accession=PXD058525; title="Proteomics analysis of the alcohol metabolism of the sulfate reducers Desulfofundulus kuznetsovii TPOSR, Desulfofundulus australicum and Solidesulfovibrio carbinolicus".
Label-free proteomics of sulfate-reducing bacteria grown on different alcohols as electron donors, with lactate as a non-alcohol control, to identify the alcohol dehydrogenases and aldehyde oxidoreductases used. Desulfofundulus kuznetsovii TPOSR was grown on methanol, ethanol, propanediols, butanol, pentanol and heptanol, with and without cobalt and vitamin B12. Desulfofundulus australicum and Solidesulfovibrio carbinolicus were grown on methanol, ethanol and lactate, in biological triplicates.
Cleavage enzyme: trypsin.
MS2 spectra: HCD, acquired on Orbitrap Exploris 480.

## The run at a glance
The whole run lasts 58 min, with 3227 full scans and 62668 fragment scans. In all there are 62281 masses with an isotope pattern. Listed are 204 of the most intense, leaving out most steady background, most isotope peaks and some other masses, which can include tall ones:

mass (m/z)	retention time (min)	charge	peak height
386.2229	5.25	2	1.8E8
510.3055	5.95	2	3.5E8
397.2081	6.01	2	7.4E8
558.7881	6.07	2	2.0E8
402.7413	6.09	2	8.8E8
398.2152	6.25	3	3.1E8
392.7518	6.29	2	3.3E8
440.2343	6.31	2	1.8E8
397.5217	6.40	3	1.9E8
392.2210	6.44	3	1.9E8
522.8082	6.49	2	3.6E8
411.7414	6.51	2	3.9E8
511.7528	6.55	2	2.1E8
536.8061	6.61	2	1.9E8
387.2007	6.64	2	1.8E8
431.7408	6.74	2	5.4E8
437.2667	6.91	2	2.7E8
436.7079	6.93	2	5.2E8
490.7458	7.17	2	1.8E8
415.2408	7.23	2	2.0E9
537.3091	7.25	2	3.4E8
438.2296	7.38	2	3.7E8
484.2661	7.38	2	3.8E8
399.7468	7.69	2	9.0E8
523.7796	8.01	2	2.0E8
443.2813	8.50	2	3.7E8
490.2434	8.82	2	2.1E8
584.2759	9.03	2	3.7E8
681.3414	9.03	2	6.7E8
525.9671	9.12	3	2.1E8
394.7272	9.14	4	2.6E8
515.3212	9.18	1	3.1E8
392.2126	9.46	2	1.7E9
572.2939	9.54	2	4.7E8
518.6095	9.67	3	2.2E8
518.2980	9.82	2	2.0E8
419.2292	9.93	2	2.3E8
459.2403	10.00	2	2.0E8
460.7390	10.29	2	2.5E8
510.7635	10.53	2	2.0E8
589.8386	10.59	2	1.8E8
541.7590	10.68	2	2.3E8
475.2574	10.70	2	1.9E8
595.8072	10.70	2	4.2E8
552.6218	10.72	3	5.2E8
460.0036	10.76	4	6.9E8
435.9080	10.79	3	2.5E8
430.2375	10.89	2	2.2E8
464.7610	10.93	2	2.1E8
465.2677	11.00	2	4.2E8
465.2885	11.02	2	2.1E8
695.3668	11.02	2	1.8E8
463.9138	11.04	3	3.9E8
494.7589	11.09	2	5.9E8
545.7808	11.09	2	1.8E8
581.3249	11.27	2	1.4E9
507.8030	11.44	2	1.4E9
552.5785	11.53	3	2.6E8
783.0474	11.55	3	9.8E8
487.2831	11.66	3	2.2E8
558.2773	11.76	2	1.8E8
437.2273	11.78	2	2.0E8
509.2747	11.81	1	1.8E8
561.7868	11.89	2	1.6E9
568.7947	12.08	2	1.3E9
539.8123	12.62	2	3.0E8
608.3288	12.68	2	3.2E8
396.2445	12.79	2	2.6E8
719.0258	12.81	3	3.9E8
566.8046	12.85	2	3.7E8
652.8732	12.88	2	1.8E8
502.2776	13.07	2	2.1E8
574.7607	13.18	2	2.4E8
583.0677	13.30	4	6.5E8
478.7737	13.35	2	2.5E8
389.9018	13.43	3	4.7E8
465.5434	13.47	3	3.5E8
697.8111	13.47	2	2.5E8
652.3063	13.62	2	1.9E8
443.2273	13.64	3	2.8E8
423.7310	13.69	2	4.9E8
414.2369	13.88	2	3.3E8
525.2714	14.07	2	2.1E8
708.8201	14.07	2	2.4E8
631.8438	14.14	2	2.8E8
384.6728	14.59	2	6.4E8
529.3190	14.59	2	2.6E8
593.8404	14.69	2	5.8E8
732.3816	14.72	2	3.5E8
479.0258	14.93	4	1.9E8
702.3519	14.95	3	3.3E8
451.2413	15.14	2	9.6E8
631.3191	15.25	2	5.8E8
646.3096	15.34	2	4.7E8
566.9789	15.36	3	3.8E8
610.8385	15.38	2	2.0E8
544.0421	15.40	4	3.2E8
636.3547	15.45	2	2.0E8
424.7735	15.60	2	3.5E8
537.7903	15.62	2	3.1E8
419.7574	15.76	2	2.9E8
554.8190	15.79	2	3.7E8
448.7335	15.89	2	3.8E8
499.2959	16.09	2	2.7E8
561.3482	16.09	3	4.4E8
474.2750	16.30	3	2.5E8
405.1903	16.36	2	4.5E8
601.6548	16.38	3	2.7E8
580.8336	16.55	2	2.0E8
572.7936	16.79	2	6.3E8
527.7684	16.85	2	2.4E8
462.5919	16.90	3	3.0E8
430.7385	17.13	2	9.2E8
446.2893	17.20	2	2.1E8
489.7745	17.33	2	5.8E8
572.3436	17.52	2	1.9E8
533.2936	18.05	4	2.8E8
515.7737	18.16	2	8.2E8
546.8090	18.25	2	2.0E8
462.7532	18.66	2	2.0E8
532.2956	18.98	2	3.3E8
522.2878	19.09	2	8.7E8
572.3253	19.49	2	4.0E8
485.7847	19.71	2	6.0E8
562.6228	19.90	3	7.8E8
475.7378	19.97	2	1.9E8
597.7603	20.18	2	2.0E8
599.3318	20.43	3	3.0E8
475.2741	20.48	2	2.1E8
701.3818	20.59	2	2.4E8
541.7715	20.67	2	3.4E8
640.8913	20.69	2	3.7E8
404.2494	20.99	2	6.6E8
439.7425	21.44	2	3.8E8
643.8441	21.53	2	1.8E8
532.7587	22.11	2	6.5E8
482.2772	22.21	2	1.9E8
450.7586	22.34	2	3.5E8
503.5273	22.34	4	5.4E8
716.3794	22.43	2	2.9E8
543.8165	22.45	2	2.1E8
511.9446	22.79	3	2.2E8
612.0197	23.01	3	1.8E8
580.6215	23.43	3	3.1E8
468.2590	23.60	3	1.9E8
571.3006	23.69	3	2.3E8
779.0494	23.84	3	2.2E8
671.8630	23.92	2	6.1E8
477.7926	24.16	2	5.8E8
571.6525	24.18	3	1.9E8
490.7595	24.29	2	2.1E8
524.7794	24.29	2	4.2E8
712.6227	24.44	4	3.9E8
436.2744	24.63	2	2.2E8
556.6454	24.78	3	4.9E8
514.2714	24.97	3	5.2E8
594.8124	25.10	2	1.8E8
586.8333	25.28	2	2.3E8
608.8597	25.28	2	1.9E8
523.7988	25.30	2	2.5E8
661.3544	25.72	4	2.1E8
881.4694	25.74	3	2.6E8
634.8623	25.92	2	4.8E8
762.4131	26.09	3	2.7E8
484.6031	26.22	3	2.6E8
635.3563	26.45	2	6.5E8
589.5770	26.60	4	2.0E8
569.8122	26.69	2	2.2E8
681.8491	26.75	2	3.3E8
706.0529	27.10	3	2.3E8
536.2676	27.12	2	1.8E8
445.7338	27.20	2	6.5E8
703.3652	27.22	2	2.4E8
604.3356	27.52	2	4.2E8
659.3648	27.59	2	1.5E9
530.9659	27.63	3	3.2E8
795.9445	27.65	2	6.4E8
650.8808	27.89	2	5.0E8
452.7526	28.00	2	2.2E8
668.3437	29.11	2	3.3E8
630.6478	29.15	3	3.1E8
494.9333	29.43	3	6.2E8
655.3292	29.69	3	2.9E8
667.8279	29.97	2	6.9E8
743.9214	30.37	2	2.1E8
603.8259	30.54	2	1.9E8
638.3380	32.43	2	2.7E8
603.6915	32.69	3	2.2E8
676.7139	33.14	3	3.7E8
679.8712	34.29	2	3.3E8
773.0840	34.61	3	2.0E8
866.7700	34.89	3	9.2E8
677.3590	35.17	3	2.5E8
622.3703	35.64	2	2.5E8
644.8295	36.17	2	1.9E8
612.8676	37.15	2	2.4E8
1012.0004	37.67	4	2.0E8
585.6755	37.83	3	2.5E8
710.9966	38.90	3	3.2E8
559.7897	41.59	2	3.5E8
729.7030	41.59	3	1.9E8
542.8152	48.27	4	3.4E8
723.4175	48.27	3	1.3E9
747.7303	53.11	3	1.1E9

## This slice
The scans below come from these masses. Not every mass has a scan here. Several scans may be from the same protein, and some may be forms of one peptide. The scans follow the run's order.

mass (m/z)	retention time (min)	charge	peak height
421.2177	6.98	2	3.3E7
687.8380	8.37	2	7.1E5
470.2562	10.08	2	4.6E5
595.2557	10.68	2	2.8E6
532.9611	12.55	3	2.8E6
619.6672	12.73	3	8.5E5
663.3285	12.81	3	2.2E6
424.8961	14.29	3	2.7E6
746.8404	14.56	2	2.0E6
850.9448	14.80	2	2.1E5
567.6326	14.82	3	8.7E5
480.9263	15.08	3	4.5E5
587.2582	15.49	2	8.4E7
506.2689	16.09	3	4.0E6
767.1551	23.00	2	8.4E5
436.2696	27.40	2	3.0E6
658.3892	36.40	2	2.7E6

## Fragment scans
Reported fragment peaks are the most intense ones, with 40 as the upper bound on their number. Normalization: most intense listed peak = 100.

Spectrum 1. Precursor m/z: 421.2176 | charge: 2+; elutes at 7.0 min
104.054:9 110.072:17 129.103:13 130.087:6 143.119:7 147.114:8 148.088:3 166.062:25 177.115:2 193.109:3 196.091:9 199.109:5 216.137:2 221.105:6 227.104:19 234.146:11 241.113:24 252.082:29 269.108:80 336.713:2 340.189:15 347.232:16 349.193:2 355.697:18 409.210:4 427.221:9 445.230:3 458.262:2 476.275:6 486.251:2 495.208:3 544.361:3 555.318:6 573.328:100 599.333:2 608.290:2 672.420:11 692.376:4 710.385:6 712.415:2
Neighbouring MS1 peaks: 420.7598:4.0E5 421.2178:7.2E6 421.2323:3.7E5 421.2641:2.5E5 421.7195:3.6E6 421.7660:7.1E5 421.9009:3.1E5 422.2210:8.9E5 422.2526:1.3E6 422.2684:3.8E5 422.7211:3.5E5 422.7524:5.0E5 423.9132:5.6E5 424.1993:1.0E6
Likeliest peptide: MHPELSK - very strong, 99%
Protein: Pyruvate:ferredoxin oxidoreductase (nifJ, A0A4P6HK05, Solidesulfovibrio carbinolicus)
Peak labels:
| m/z | ion |
|---|---|
| 573.328 | y5 |
| 269.108 | b2 |
| 241.113 | a2 |
| 227.104 | internal PE |
| 355.697 | y6²⁺ |
| 110.072 | H immonium |
| 347.232 | y3 |
| 340.189 | internal PEL |
| 129.103 | y1-H2O |
| 234.146 | y2 |
| 104.054 | M immonium |
| 427.221 | internal PELS |
| 147.114 | y1 |
| 476.275 | y4 |
| 710.385 | y6 |
| 130.087 | y1-NH3 |
| 555.318 | y5-H2O |
| 199.109 | internal PE-CO |
| 692.376 | y6-H2O |
| 495.208 | b4 |
| 216.137 | y2-H2O |
| 458.262 | y4-H2O |
| 608.290 | b5 |

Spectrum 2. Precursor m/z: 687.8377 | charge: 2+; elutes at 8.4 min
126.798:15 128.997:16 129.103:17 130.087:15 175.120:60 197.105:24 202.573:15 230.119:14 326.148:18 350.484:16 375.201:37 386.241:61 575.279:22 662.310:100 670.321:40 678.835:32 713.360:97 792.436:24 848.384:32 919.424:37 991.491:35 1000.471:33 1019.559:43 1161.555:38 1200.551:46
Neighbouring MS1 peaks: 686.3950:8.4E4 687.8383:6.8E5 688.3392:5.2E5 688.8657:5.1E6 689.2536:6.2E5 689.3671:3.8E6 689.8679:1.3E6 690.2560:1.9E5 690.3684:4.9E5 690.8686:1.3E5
Likeliest peptide: GRELAADSAEAER - very strong, 99%
Protein: GTPase (C3Y92_08865, A0A4P6HMW0, Solidesulfovibrio carbinolicus)
Peak labels:
| m/z | ion |
|---|---|
| 662.310 | y6 |
| 713.360 | b7 |
| 175.120 | y1 |
| 1200.551 | b12 |
| 1161.555 | y11 |
| 375.201 | y3 |
| 919.424 | y9 |
| 1000.471 | b10 |
| 848.384 | y8 |
| 678.835 | precursor-H2O²⁺ |
| 197.105 | b2-NH3 |
| 575.279 | y5 |
| 326.148 | b3-NH3 |

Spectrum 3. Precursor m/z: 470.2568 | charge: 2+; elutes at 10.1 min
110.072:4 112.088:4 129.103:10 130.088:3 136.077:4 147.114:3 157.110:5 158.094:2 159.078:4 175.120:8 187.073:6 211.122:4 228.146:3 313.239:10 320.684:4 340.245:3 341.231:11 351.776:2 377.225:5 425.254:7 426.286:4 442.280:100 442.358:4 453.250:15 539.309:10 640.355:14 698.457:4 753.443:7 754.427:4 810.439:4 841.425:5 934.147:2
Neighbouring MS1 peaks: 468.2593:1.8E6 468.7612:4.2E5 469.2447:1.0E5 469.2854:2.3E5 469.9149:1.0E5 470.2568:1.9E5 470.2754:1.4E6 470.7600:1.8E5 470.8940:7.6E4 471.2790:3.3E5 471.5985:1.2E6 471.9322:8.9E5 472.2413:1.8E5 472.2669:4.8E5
Likeliest peptide: GELTGHLGR - very strong, 98%
Protein: GTPase (C3Y92_08865, A0A4P6HMW0, Solidesulfovibrio carbinolicus)
Peak labels:
| m/z | ion |
|---|---|
| 640.355 | y6 |
| 539.309 | y5 |
| 175.120 | y1 |
| 753.443 | y7 |
| 187.073 | b2 |
| 157.110 | y1-H2O |
| 377.225 | y7²⁺ |
| 110.072 | H immonium |
| 112.088 | R-NH3 immonium |
| 159.078 | a2 |
| 320.684 | y6²⁺ |
| 158.094 | y1-NH3 |

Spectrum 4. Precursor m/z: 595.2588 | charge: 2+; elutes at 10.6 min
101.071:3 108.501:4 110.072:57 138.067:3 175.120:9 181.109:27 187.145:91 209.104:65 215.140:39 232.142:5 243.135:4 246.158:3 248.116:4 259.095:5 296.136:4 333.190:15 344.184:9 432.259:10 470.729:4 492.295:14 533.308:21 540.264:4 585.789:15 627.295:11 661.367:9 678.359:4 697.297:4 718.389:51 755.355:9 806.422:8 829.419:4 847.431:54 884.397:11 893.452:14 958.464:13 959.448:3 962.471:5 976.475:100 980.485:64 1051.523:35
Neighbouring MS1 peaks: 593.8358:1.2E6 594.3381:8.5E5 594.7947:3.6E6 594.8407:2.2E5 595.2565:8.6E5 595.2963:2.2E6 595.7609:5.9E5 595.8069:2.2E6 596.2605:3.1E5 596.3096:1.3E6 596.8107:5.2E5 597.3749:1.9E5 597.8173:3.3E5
Likeliest peptide: ASM[Oxidation]EQSYMAR - strong, 90%
Protein: Pyruvate:ferredoxin oxidoreductase (nifJ, A0A4P6HK05, Solidesulfovibrio carbinolicus)
Peak labels:
| m/z | ion |
|---|---|
| 884.397 | y7 |
| 627.295 | y5 |
| 175.120 | y1 |
| 755.355 | y6 |
| 540.264 | y4 |
| 246.158 | y2 |
| 101.071 | Q immonium |
Likely interfering peptide: TLEEGQTVTGR (2+), giving b2 215.140, y2 232.142, y3 333.190, b3 344.184, y4 432.259, y5 533.308, y6 661.367, y7 718.389, y8 847.431, y9 976.475

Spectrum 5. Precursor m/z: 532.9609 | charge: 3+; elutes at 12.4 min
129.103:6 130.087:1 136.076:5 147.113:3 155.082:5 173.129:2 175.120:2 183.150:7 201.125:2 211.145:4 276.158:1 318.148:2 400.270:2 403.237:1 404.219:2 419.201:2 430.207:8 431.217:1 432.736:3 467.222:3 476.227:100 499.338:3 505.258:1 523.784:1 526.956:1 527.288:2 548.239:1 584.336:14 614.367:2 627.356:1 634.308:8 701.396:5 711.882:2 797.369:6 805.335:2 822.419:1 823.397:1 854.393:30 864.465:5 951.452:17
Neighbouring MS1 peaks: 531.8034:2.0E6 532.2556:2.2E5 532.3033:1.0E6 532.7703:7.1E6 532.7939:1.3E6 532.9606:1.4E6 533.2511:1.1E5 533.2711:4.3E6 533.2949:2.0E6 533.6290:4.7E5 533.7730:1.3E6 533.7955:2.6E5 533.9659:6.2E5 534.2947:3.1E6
Likeliest peptide: SRADPQAGGIEALRR - weak, 60% or none of these - weak, 40%
Protein: GTPase (C3Y92_08865, A0A4P6HMW0, Solidesulfovibrio carbinolicus), if the peptide is right
Peak labels:
| m/z | ion |
|---|---|
| 584.336 | y11²⁺ |
| 430.207 | b4 |
| 175.120 | y1 |
| 527.288 | precursor-NH3³⁺ |
| 711.882 | b14²⁺ |
| 627.356 | y5-NH3 |
| 526.956 | precursor-H2O³⁺ |

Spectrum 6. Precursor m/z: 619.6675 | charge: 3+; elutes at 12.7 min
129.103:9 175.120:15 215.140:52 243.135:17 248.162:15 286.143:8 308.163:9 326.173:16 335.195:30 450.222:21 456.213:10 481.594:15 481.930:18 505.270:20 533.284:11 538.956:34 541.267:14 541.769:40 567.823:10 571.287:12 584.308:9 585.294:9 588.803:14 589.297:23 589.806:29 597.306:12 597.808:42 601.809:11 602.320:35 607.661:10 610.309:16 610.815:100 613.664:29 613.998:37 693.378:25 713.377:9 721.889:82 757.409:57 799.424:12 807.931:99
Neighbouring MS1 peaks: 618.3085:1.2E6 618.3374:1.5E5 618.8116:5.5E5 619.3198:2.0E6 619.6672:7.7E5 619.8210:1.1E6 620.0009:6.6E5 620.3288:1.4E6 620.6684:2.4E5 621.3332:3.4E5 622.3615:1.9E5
Likeliest peptide: ELTAGGGHFAGKLDATRR - strong, 90%
Protein: GTPase (C3Y92_08865, A0A4P6HMW0, Solidesulfovibrio carbinolicus)
Peak labels:
| m/z | ion |
|---|---|
| 807.931 | y16²⁺ |
| 721.889 | y14²⁺ |
| 757.409 | y15²⁺ |
| 215.140 | a2 |
| 613.998 | precursor-H2O³⁺ M+1 |
| 538.956 | y16³⁺ |
| 613.664 | precursor-H2O³⁺ |
| 693.378 | y13²⁺ |
| 505.270 | y15³⁺ |
| 243.135 | b2 |
| 326.173 | b3-H2O |
| 175.120 | y1 |
| 799.424 | y16-NH3²⁺ |
| 567.823 | y10²⁺ |
| 713.377 | y14-NH3²⁺ |

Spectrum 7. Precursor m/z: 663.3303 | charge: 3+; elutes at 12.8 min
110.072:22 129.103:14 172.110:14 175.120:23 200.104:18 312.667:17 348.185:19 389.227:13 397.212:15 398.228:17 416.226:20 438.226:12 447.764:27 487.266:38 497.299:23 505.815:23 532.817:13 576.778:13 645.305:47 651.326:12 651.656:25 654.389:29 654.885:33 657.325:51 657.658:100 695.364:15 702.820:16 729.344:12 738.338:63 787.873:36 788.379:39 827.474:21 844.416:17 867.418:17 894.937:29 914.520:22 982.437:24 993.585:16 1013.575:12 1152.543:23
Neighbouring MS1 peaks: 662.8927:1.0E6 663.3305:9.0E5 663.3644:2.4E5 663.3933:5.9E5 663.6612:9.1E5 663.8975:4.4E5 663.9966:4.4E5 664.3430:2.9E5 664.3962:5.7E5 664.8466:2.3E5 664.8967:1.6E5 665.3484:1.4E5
Likeliest peptide: QATLVADHGIDGDAHAGSPR - very strong, 99%
Protein: MOSC domain-containing protein (C3Y92_00775, A0A4P6HX78, Solidesulfovibrio carbinolicus)
Peak labels:
| m/z | ion |
|---|---|
| 657.658 | precursor-NH3³⁺ |
| 738.338 | y15²⁺ |
| 657.325 | precursor-H2O³⁺ |
| 645.305 | y13²⁺ |
| 788.379 | y16²⁺ M+1 |
| 487.266 | y5 |
| 787.873 | y16²⁺ |
| 894.937 | y18²⁺ |
| 982.437 | y10 |
| 175.120 | y1 |
| 1152.543 | y12 |
| 110.072 | H immonium |
| 416.226 | y4 |
| 348.185 | y7²⁺ |
| 200.104 | b2 |
| 844.416 | y17²⁺ |
| 312.667 | y6²⁺ |
| 867.418 | y9 |
| 702.820 | y14²⁺ |
| 695.364 | y7 |
| 397.212 | b4-NH3 |
| 172.110 | a2 |
| 576.778 | y12²⁺ |
| 438.226 | b9-H2O²⁺ |

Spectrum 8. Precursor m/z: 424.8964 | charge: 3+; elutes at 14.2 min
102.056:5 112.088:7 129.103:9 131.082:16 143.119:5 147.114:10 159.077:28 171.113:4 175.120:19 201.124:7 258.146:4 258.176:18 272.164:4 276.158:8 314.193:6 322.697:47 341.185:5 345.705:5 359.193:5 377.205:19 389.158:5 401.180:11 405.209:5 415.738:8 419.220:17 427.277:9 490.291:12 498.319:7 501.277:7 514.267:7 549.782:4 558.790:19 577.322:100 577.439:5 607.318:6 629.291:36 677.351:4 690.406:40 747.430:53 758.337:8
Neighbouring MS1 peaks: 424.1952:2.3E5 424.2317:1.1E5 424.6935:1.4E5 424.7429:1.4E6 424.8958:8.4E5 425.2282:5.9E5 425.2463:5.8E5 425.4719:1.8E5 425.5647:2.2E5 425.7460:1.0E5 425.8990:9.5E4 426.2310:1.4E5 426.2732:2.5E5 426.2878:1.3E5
Likeliest peptide: RDELDEALRR - very strong, 99%
Protein: GTPase (C3Y92_08865, A0A4P6HMW0, Solidesulfovibrio carbinolicus)
Peak labels:
| m/z | ion |
|---|---|
| 322.697 | y5²⁺ |
| 629.291 | b5 |
| 175.120 | y1 |
| 558.790 | y9²⁺ |
| 258.176 | y4²⁺ |
| 419.220 | precursor-NH3³⁺ |
| 401.180 | b3 |
| 427.277 | y3-NH3 |
| 758.337 | b6 |
| 514.267 | b4 |
| 112.088 | R-NH3 immonium |
| 498.319 | y4-NH3 |
| 501.277 | y8²⁺ |
| 314.193 | y2-NH3 |
| 102.056 | E immonium |
| 549.782 | b9²⁺ |
Likely interfering peptide: TGISLTEK (2+), giving y1 147.114, b2 159.077, b3 272.164, y2 276.158, b4 359.193, y3 377.205, y4 490.291, y5 577.322, y6 690.406, y7 747.430

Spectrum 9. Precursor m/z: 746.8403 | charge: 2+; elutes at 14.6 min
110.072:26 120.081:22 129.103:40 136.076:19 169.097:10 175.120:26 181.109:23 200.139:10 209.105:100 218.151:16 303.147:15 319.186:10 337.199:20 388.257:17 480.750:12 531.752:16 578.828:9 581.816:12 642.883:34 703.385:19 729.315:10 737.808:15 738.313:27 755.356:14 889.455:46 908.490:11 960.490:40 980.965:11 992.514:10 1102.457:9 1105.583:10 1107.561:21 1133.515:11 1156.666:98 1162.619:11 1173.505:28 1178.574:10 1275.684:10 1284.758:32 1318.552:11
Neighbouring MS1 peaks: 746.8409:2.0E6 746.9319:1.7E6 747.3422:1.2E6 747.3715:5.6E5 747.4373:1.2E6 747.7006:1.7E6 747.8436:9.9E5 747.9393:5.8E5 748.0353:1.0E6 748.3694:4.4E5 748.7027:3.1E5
Likeliest peptide: YRASMEQSYMAR - strong, 90%
Protein: Pyruvate:ferredoxin oxidoreductase (nifJ, A0A4P6HK05, Solidesulfovibrio carbinolicus)
Peak labels:
| m/z | ion |
|---|---|
| 1173.505 | y10 |
| 738.313 | b6 |
| 175.120 | y1 |
| 136.076 | Y immonium |
| 303.147 | b2-NH3 |
| 755.356 | y6 |
| 1318.552 | b11 |
| 1102.457 | y9 |
Likely interfering peptide: HAKPSDSVVAIGIAK (2+), giving b2 209.105, y2 218.151, b3 337.199, y4 388.257, b10 992.514, b12 1162.619, y13 1284.758

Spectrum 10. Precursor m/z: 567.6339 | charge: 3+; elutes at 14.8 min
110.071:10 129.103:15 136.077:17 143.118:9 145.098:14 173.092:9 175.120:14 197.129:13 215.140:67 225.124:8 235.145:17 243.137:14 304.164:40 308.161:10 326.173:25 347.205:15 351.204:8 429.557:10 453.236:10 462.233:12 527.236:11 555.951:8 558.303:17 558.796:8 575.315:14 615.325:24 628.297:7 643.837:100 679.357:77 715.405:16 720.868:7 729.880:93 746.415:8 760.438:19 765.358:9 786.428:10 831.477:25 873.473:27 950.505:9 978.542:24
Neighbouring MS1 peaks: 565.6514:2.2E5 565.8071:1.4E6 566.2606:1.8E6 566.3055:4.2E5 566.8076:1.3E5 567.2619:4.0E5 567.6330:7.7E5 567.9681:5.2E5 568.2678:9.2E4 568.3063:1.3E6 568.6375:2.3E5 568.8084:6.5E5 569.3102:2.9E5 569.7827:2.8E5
Against scan 6, the neutral mass is about 156.10 Da lighter. Shared peaks include scan 6's b2 and y1. Moved by the same mass, divided by the ion's charge: that scan's y13²⁺ to 615.325 (y12²⁺ here), y14²⁺ to 643.837 (y13²⁺ here), y15²⁺ to 679.357 (y14²⁺ here), y16²⁺ to 729.880 (y15²⁺ here).
Likeliest peptide: ELTAGGGHFAGKLDATR - very strong, 99%
Protein: GTPase (C3Y92_08865, A0A4P6HMW0, Solidesulfovibrio carbinolicus)
Peak labels:
| m/z | ion |
|---|---|
| 643.837 | y13²⁺ |
| 729.880 | y15²⁺ |
| 679.357 | y14²⁺ |
| 215.140 | a2 |
| 326.173 | b3-H2O |
| 831.477 | y8 |
| 615.325 | y12²⁺ |
| 978.542 | y9 |
| 760.438 | y7 |
| 558.303 | y10²⁺ |
| 347.205 | y3 |
| 575.315 | y5 |
| 243.137 | b2 |
| 175.120 | y1 |
| 145.098 | internal TA-CO |
| 462.233 | y4 |
| 786.428 | y16²⁺ |
| 110.071 | H immonium |
| 173.092 | internal TA |
| 225.124 | b2-H2O |
| 720.868 | y15-H2O²⁺ |

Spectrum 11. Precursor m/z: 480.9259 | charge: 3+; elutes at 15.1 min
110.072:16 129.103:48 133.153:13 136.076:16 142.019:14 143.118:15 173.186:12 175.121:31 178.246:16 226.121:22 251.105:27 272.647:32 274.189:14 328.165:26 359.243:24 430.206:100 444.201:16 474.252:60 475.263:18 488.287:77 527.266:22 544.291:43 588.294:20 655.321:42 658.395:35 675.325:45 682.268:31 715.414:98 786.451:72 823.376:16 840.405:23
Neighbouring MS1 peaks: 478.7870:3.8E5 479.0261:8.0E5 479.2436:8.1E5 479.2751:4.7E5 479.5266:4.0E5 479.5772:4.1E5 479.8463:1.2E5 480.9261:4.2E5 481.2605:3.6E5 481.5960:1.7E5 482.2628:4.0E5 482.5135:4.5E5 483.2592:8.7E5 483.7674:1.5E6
Likeliest peptide: SRADPQAGGIEALR - very strong, 99%
Protein: GTPase (C3Y92_08865, A0A4P6HMW0, Solidesulfovibrio carbinolicus)
Peak labels:
| m/z | ion |
|---|---|
| 430.206 | b4 |
| 715.414 | y7 |
| 488.287 | y4 |
| 786.451 | y8 |
| 655.321 | b6 |
| 658.395 | y6 |
| 175.121 | y1 |
| 328.165 | b6²⁺ |
| 359.243 | y3 |
| 840.405 | b9 |
| 226.121 | internal PQ |
| 527.266 | b5 |
| 823.376 | b9-NH3 |

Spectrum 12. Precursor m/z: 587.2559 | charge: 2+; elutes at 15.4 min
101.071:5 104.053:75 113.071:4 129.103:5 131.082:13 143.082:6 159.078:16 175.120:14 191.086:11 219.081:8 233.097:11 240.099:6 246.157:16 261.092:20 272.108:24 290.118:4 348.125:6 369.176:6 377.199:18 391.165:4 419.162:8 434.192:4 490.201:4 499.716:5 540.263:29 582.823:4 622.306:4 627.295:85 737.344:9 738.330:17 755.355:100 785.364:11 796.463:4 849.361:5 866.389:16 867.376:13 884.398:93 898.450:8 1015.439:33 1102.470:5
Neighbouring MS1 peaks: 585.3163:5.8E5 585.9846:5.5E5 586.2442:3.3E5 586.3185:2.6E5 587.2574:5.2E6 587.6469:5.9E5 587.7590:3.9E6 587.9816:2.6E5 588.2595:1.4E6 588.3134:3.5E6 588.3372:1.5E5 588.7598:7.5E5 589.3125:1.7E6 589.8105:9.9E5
Against scan 4, the neutral mass is about 16.01 Da lighter. Shared peaks include that scan's y1, y2, y4, y5, y6 and y7.
Likeliest peptide: ASMEQSYMAR - strong, 90%
Protein: Pyruvate:ferredoxin oxidoreductase (nifJ, A0A4P6HK05, Solidesulfovibrio carbinolicus)
Peak labels:
| m/z | ion |
|---|---|
| 755.355 | y6 |
| 884.398 | y7 |
| 627.295 | y5 |
| 104.053 | M immonium |
| 1015.439 | y8 |
| 540.263 | y4 |
| 272.108 | b3-H2O |
| 261.092 | internal ME |
| 377.199 | y3 |
| 738.330 | y6-NH3 |
| 866.389 | y7-H2O |
| 246.157 | y2 |
| 159.078 | b2 |
| 175.120 | y1 |
| 131.082 | a2 |
| 867.376 | y7-NH3 |
| 191.086 | internal SM-CO |
| 233.097 | internal ME-CO |
| 737.344 | y6-H2O |
| 219.081 | internal SM |
| 419.162 | b4 |
| 369.176 | y6-H2O²⁺ |
| 348.125 | internal SME |
| 1102.470 | y9 |
| 101.071 | Q immonium |
| 290.118 | b3 |
| 391.165 | a4 |
| 434.192 | y7-NH3²⁺ |

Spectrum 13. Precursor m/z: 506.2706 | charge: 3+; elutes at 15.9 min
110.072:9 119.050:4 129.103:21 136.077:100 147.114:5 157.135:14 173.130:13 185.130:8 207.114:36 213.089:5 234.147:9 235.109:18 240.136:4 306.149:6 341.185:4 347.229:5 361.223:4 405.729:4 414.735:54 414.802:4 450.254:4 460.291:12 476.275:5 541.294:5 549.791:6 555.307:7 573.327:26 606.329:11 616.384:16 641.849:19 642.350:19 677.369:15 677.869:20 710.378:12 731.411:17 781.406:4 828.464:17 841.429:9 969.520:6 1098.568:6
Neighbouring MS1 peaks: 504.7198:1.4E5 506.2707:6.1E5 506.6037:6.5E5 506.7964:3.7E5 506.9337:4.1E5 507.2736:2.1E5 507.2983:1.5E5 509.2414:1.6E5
Relative to scan 1, this peptide measures about 675.37 Da heavier. Shared peaks include that scan's y1, y2, y3, y4, y5 and y6.
Likeliest peptide: YAALEKMHPELSK - very strong, 99%
Protein: Pyruvate:ferredoxin oxidoreductase (nifJ, A0A4P6HK05, Solidesulfovibrio carbinolicus)
Peak labels:
| m/z | ion |
|---|---|
| 136.077 | Y immonium |
| 207.114 | a2 |
| 573.327 | y5 |
| 129.103 | y1-H2O |
| 677.869 | y12²⁺ M+1 |
| 642.350 | y11²⁺ M+1 |
| 641.849 | y11²⁺ |
| 235.109 | b2 |
| 677.369 | y12²⁺ |
| 157.135 | internal AL-CO |
| 710.378 | y6 |
| 606.329 | y10²⁺ |
| 234.147 | y2 |
| 841.429 | y7 |
| 110.072 | H immonium |
| 185.130 | internal AL |
| 555.307 | y5-H2O |
| 969.520 | y8 |
| 1098.568 | y9 |
| 549.791 | y9²⁺ |
| 306.149 | b3 |
| 347.229 | y3 |
| 147.114 | y1 |
| 476.275 | y4 |

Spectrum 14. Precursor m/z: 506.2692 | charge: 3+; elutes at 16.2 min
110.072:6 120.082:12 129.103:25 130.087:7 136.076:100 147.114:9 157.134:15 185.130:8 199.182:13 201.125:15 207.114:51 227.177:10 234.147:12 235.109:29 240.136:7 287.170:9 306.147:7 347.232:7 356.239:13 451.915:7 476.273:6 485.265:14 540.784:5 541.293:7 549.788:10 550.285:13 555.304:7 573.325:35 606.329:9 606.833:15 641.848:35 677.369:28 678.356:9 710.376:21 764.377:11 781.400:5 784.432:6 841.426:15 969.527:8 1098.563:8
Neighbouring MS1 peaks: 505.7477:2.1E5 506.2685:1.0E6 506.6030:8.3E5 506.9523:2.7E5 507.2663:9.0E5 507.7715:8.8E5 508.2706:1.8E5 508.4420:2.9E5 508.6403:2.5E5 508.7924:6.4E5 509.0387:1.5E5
Same precursor as scan 13 and at about the same time. Shared peaks include that scan's y5, y7, y8, y9, y9²⁺, y10²⁺, y11²⁺ and y12²⁺.
Likeliest peptide: YAALEKMHPELSK - very strong, 99%
Protein: Pyruvate:ferredoxin oxidoreductase (nifJ, A0A4P6HK05, Solidesulfovibrio carbinolicus)
Peak labels:
| m/z | ion |
|---|---|
| 136.076 | Y immonium |
| 207.114 | a2 |
| 573.325 | y5 |
| 641.848 | y11²⁺ |
| 235.109 | b2 |
| 677.369 | y12²⁺ |
| 129.103 | y1-H2O |
| 157.134 | internal AL-CO |
| 201.125 | internal LS |
| 841.426 | y7 |
| 485.265 | y8²⁺ |
| 550.285 | y9²⁺ M+1 |
| 234.147 | y2 |
| 549.788 | y9²⁺ |
| 606.329 | y10²⁺ |
| 147.114 | y1 |
| 287.170 | y5²⁺ |
| 969.527 | y8 |
| 185.130 | internal AL |
| 1098.563 | y9 |
| 347.232 | y3 |
| 451.915 | y12³⁺ |
| 306.147 | b3 |
| 130.087 | y1-NH3 |
| 476.273 | y4 |
| 110.072 | H immonium |
| 540.784 | y9-H2O²⁺ |

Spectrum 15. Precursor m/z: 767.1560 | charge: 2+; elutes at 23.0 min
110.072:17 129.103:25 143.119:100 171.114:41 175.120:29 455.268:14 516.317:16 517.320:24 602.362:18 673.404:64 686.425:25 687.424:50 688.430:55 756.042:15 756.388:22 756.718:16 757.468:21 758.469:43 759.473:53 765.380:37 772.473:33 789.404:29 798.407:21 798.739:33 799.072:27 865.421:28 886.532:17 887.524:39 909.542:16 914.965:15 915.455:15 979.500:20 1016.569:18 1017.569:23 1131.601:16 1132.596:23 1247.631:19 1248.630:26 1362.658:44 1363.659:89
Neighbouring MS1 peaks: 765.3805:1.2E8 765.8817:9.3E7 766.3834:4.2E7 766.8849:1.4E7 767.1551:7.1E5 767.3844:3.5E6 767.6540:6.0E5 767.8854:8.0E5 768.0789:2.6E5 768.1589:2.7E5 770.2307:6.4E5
Likeliest peptide: not identified

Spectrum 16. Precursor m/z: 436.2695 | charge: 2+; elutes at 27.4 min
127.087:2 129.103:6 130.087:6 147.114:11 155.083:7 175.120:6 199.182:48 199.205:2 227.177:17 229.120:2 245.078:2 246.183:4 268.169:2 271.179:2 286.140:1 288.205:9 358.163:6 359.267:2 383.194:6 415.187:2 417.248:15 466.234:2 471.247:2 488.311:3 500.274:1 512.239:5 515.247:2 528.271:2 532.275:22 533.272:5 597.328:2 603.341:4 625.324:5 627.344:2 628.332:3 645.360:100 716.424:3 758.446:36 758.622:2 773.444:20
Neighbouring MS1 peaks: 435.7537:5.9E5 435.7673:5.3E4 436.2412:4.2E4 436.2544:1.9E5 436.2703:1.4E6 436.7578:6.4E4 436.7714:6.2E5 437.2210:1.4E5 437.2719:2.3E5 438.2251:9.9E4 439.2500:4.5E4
Likeliest peptide: ILLDELR - very strong, 99%
Protein: GTPase (C3Y92_08865, A0A4P6HMW0, Solidesulfovibrio carbinolicus)
Peak labels:
| m/z | ion |
|---|---|
| 645.360 | y5 |
| 199.182 | a2 |
| 758.446 | y6 |
| 532.275 | y4 |
| 227.177 | b2 |
| 417.248 | y3 |
| 288.205 | y2 |
| 358.163 | internal LDE |
| 175.120 | y1 |
| 628.332 | y5-NH3 |
| 471.247 | internal LLDE |
| 515.247 | y4-NH3 |
| 245.078 | internal DE |
| 271.179 | y2-NH3 |
| 229.120 | internal LD |
| 627.344 | y5-H2O |

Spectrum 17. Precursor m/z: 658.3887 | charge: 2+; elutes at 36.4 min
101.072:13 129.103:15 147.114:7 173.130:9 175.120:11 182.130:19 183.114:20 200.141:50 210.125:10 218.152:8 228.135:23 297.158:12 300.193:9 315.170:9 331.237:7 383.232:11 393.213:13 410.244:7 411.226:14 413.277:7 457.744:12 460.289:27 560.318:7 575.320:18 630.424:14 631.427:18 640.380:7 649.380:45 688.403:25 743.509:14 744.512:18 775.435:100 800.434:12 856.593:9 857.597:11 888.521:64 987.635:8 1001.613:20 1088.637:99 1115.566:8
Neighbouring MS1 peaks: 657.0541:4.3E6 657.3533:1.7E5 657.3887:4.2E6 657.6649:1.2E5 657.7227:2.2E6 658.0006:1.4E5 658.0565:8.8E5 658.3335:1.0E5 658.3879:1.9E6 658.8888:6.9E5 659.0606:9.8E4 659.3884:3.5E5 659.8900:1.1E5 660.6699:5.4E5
Likeliest peptide: QVSLLSLDALTR - very strong, 99%
Protein: MOSC domain-containing protein (C3Y92_00775, A0A4P6HX78, Solidesulfovibrio carbinolicus)
Peak labels:
| m/z | ion |
|---|---|
| 775.435 | y7 |
| 1088.637 | y10 |
| 888.521 | y8 |
| 200.141 | a2 |
| 649.380 | precursor-H2O²⁺ |
| 460.289 | y4 |
| 688.403 | y6 |
| 228.135 | b2 |
| 1001.613 | y9 |
| 575.320 | y5 |
| 411.226 | b4-NH3 |
| 101.072 | a1 |
| 297.158 | b3-H2O |
| 175.120 | y1 |
| 210.125 | b2-H2O |
| 315.170 | b3 |
| 300.193 | internal VSL |
| 413.277 | internal VSLL |
| 410.244 | b4-H2O |
Likely interfering peptide: LGDKVASQNAEILSVLLAK (3+), giving y1 147.114, y2 218.152, y3 331.237, y6 630.424, y7 743.509, y8 856.593

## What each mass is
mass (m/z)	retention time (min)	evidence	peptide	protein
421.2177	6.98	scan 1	MHPELSK	nifJ
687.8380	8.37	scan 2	GRELAADSAEAER	GTPase (A0A4P6HMW0)
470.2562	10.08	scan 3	GELTGHLGR	GTPase (A0A4P6HMW0)
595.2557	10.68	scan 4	ASM[Oxidation]EQSYMAR	nifJ
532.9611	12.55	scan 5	SRADPQAGGIEALRR (uncertain)	GTPase (A0A4P6HMW0), if the peptide is right
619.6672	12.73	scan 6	ELTAGGGHFAGKLDATRR	GTPase (A0A4P6HMW0)
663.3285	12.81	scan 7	QATLVADHGIDGDAHAGSPR	MOSC domain-containing protein (A0A4P6HX78)
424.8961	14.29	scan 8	RDELDEALRR	GTPase (A0A4P6HMW0)
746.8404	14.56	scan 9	YRASMEQSYMAR	nifJ
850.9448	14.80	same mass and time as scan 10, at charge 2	ELTAGGGHFAGKLDATR	GTPase (A0A4P6HMW0)
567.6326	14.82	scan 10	ELTAGGGHFAGKLDATR	GTPase (A0A4P6HMW0)
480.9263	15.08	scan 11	SRADPQAGGIEALR	GTPase (A0A4P6HMW0)
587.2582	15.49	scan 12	ASMEQSYMAR	nifJ
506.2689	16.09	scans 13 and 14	YAALEKMHPELSK	nifJ
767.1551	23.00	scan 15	no label	-
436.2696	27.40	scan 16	ILLDELR	GTPase (A0A4P6HMW0)
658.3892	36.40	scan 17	QVSLLSLDALTR	MOSC domain-containing protein (A0A4P6HX78)

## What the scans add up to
- Scans 1, 4, 9, 12, 13 and 14: 4 peptides of Pyruvate:ferredoxin oxidoreductase (nifJ, A0A4P6HK05, Solidesulfovibrio carbinolicus). These scans cover residues 1133-1145 and 1147-1158 of its 1213 residues.
- Scans 2, 3, 6, 8, 10, 11 and 16: 7 peptides of GTPase (C3Y92_08865, A0A4P6HMW0, Solidesulfovibrio carbinolicus). These scans cover residues 15-23, 220-233, 238-255, 272-284, 389-395 and 556-565 of its 569 residues. Scan 5 may belong here too.
- Scans 7 and 17: 2 peptides of MOSC domain-containing protein (C3Y92_00775, A0A4P6HX78, Solidesulfovibrio carbinolicus). These scans cover residues 22-53 of its 146 residues.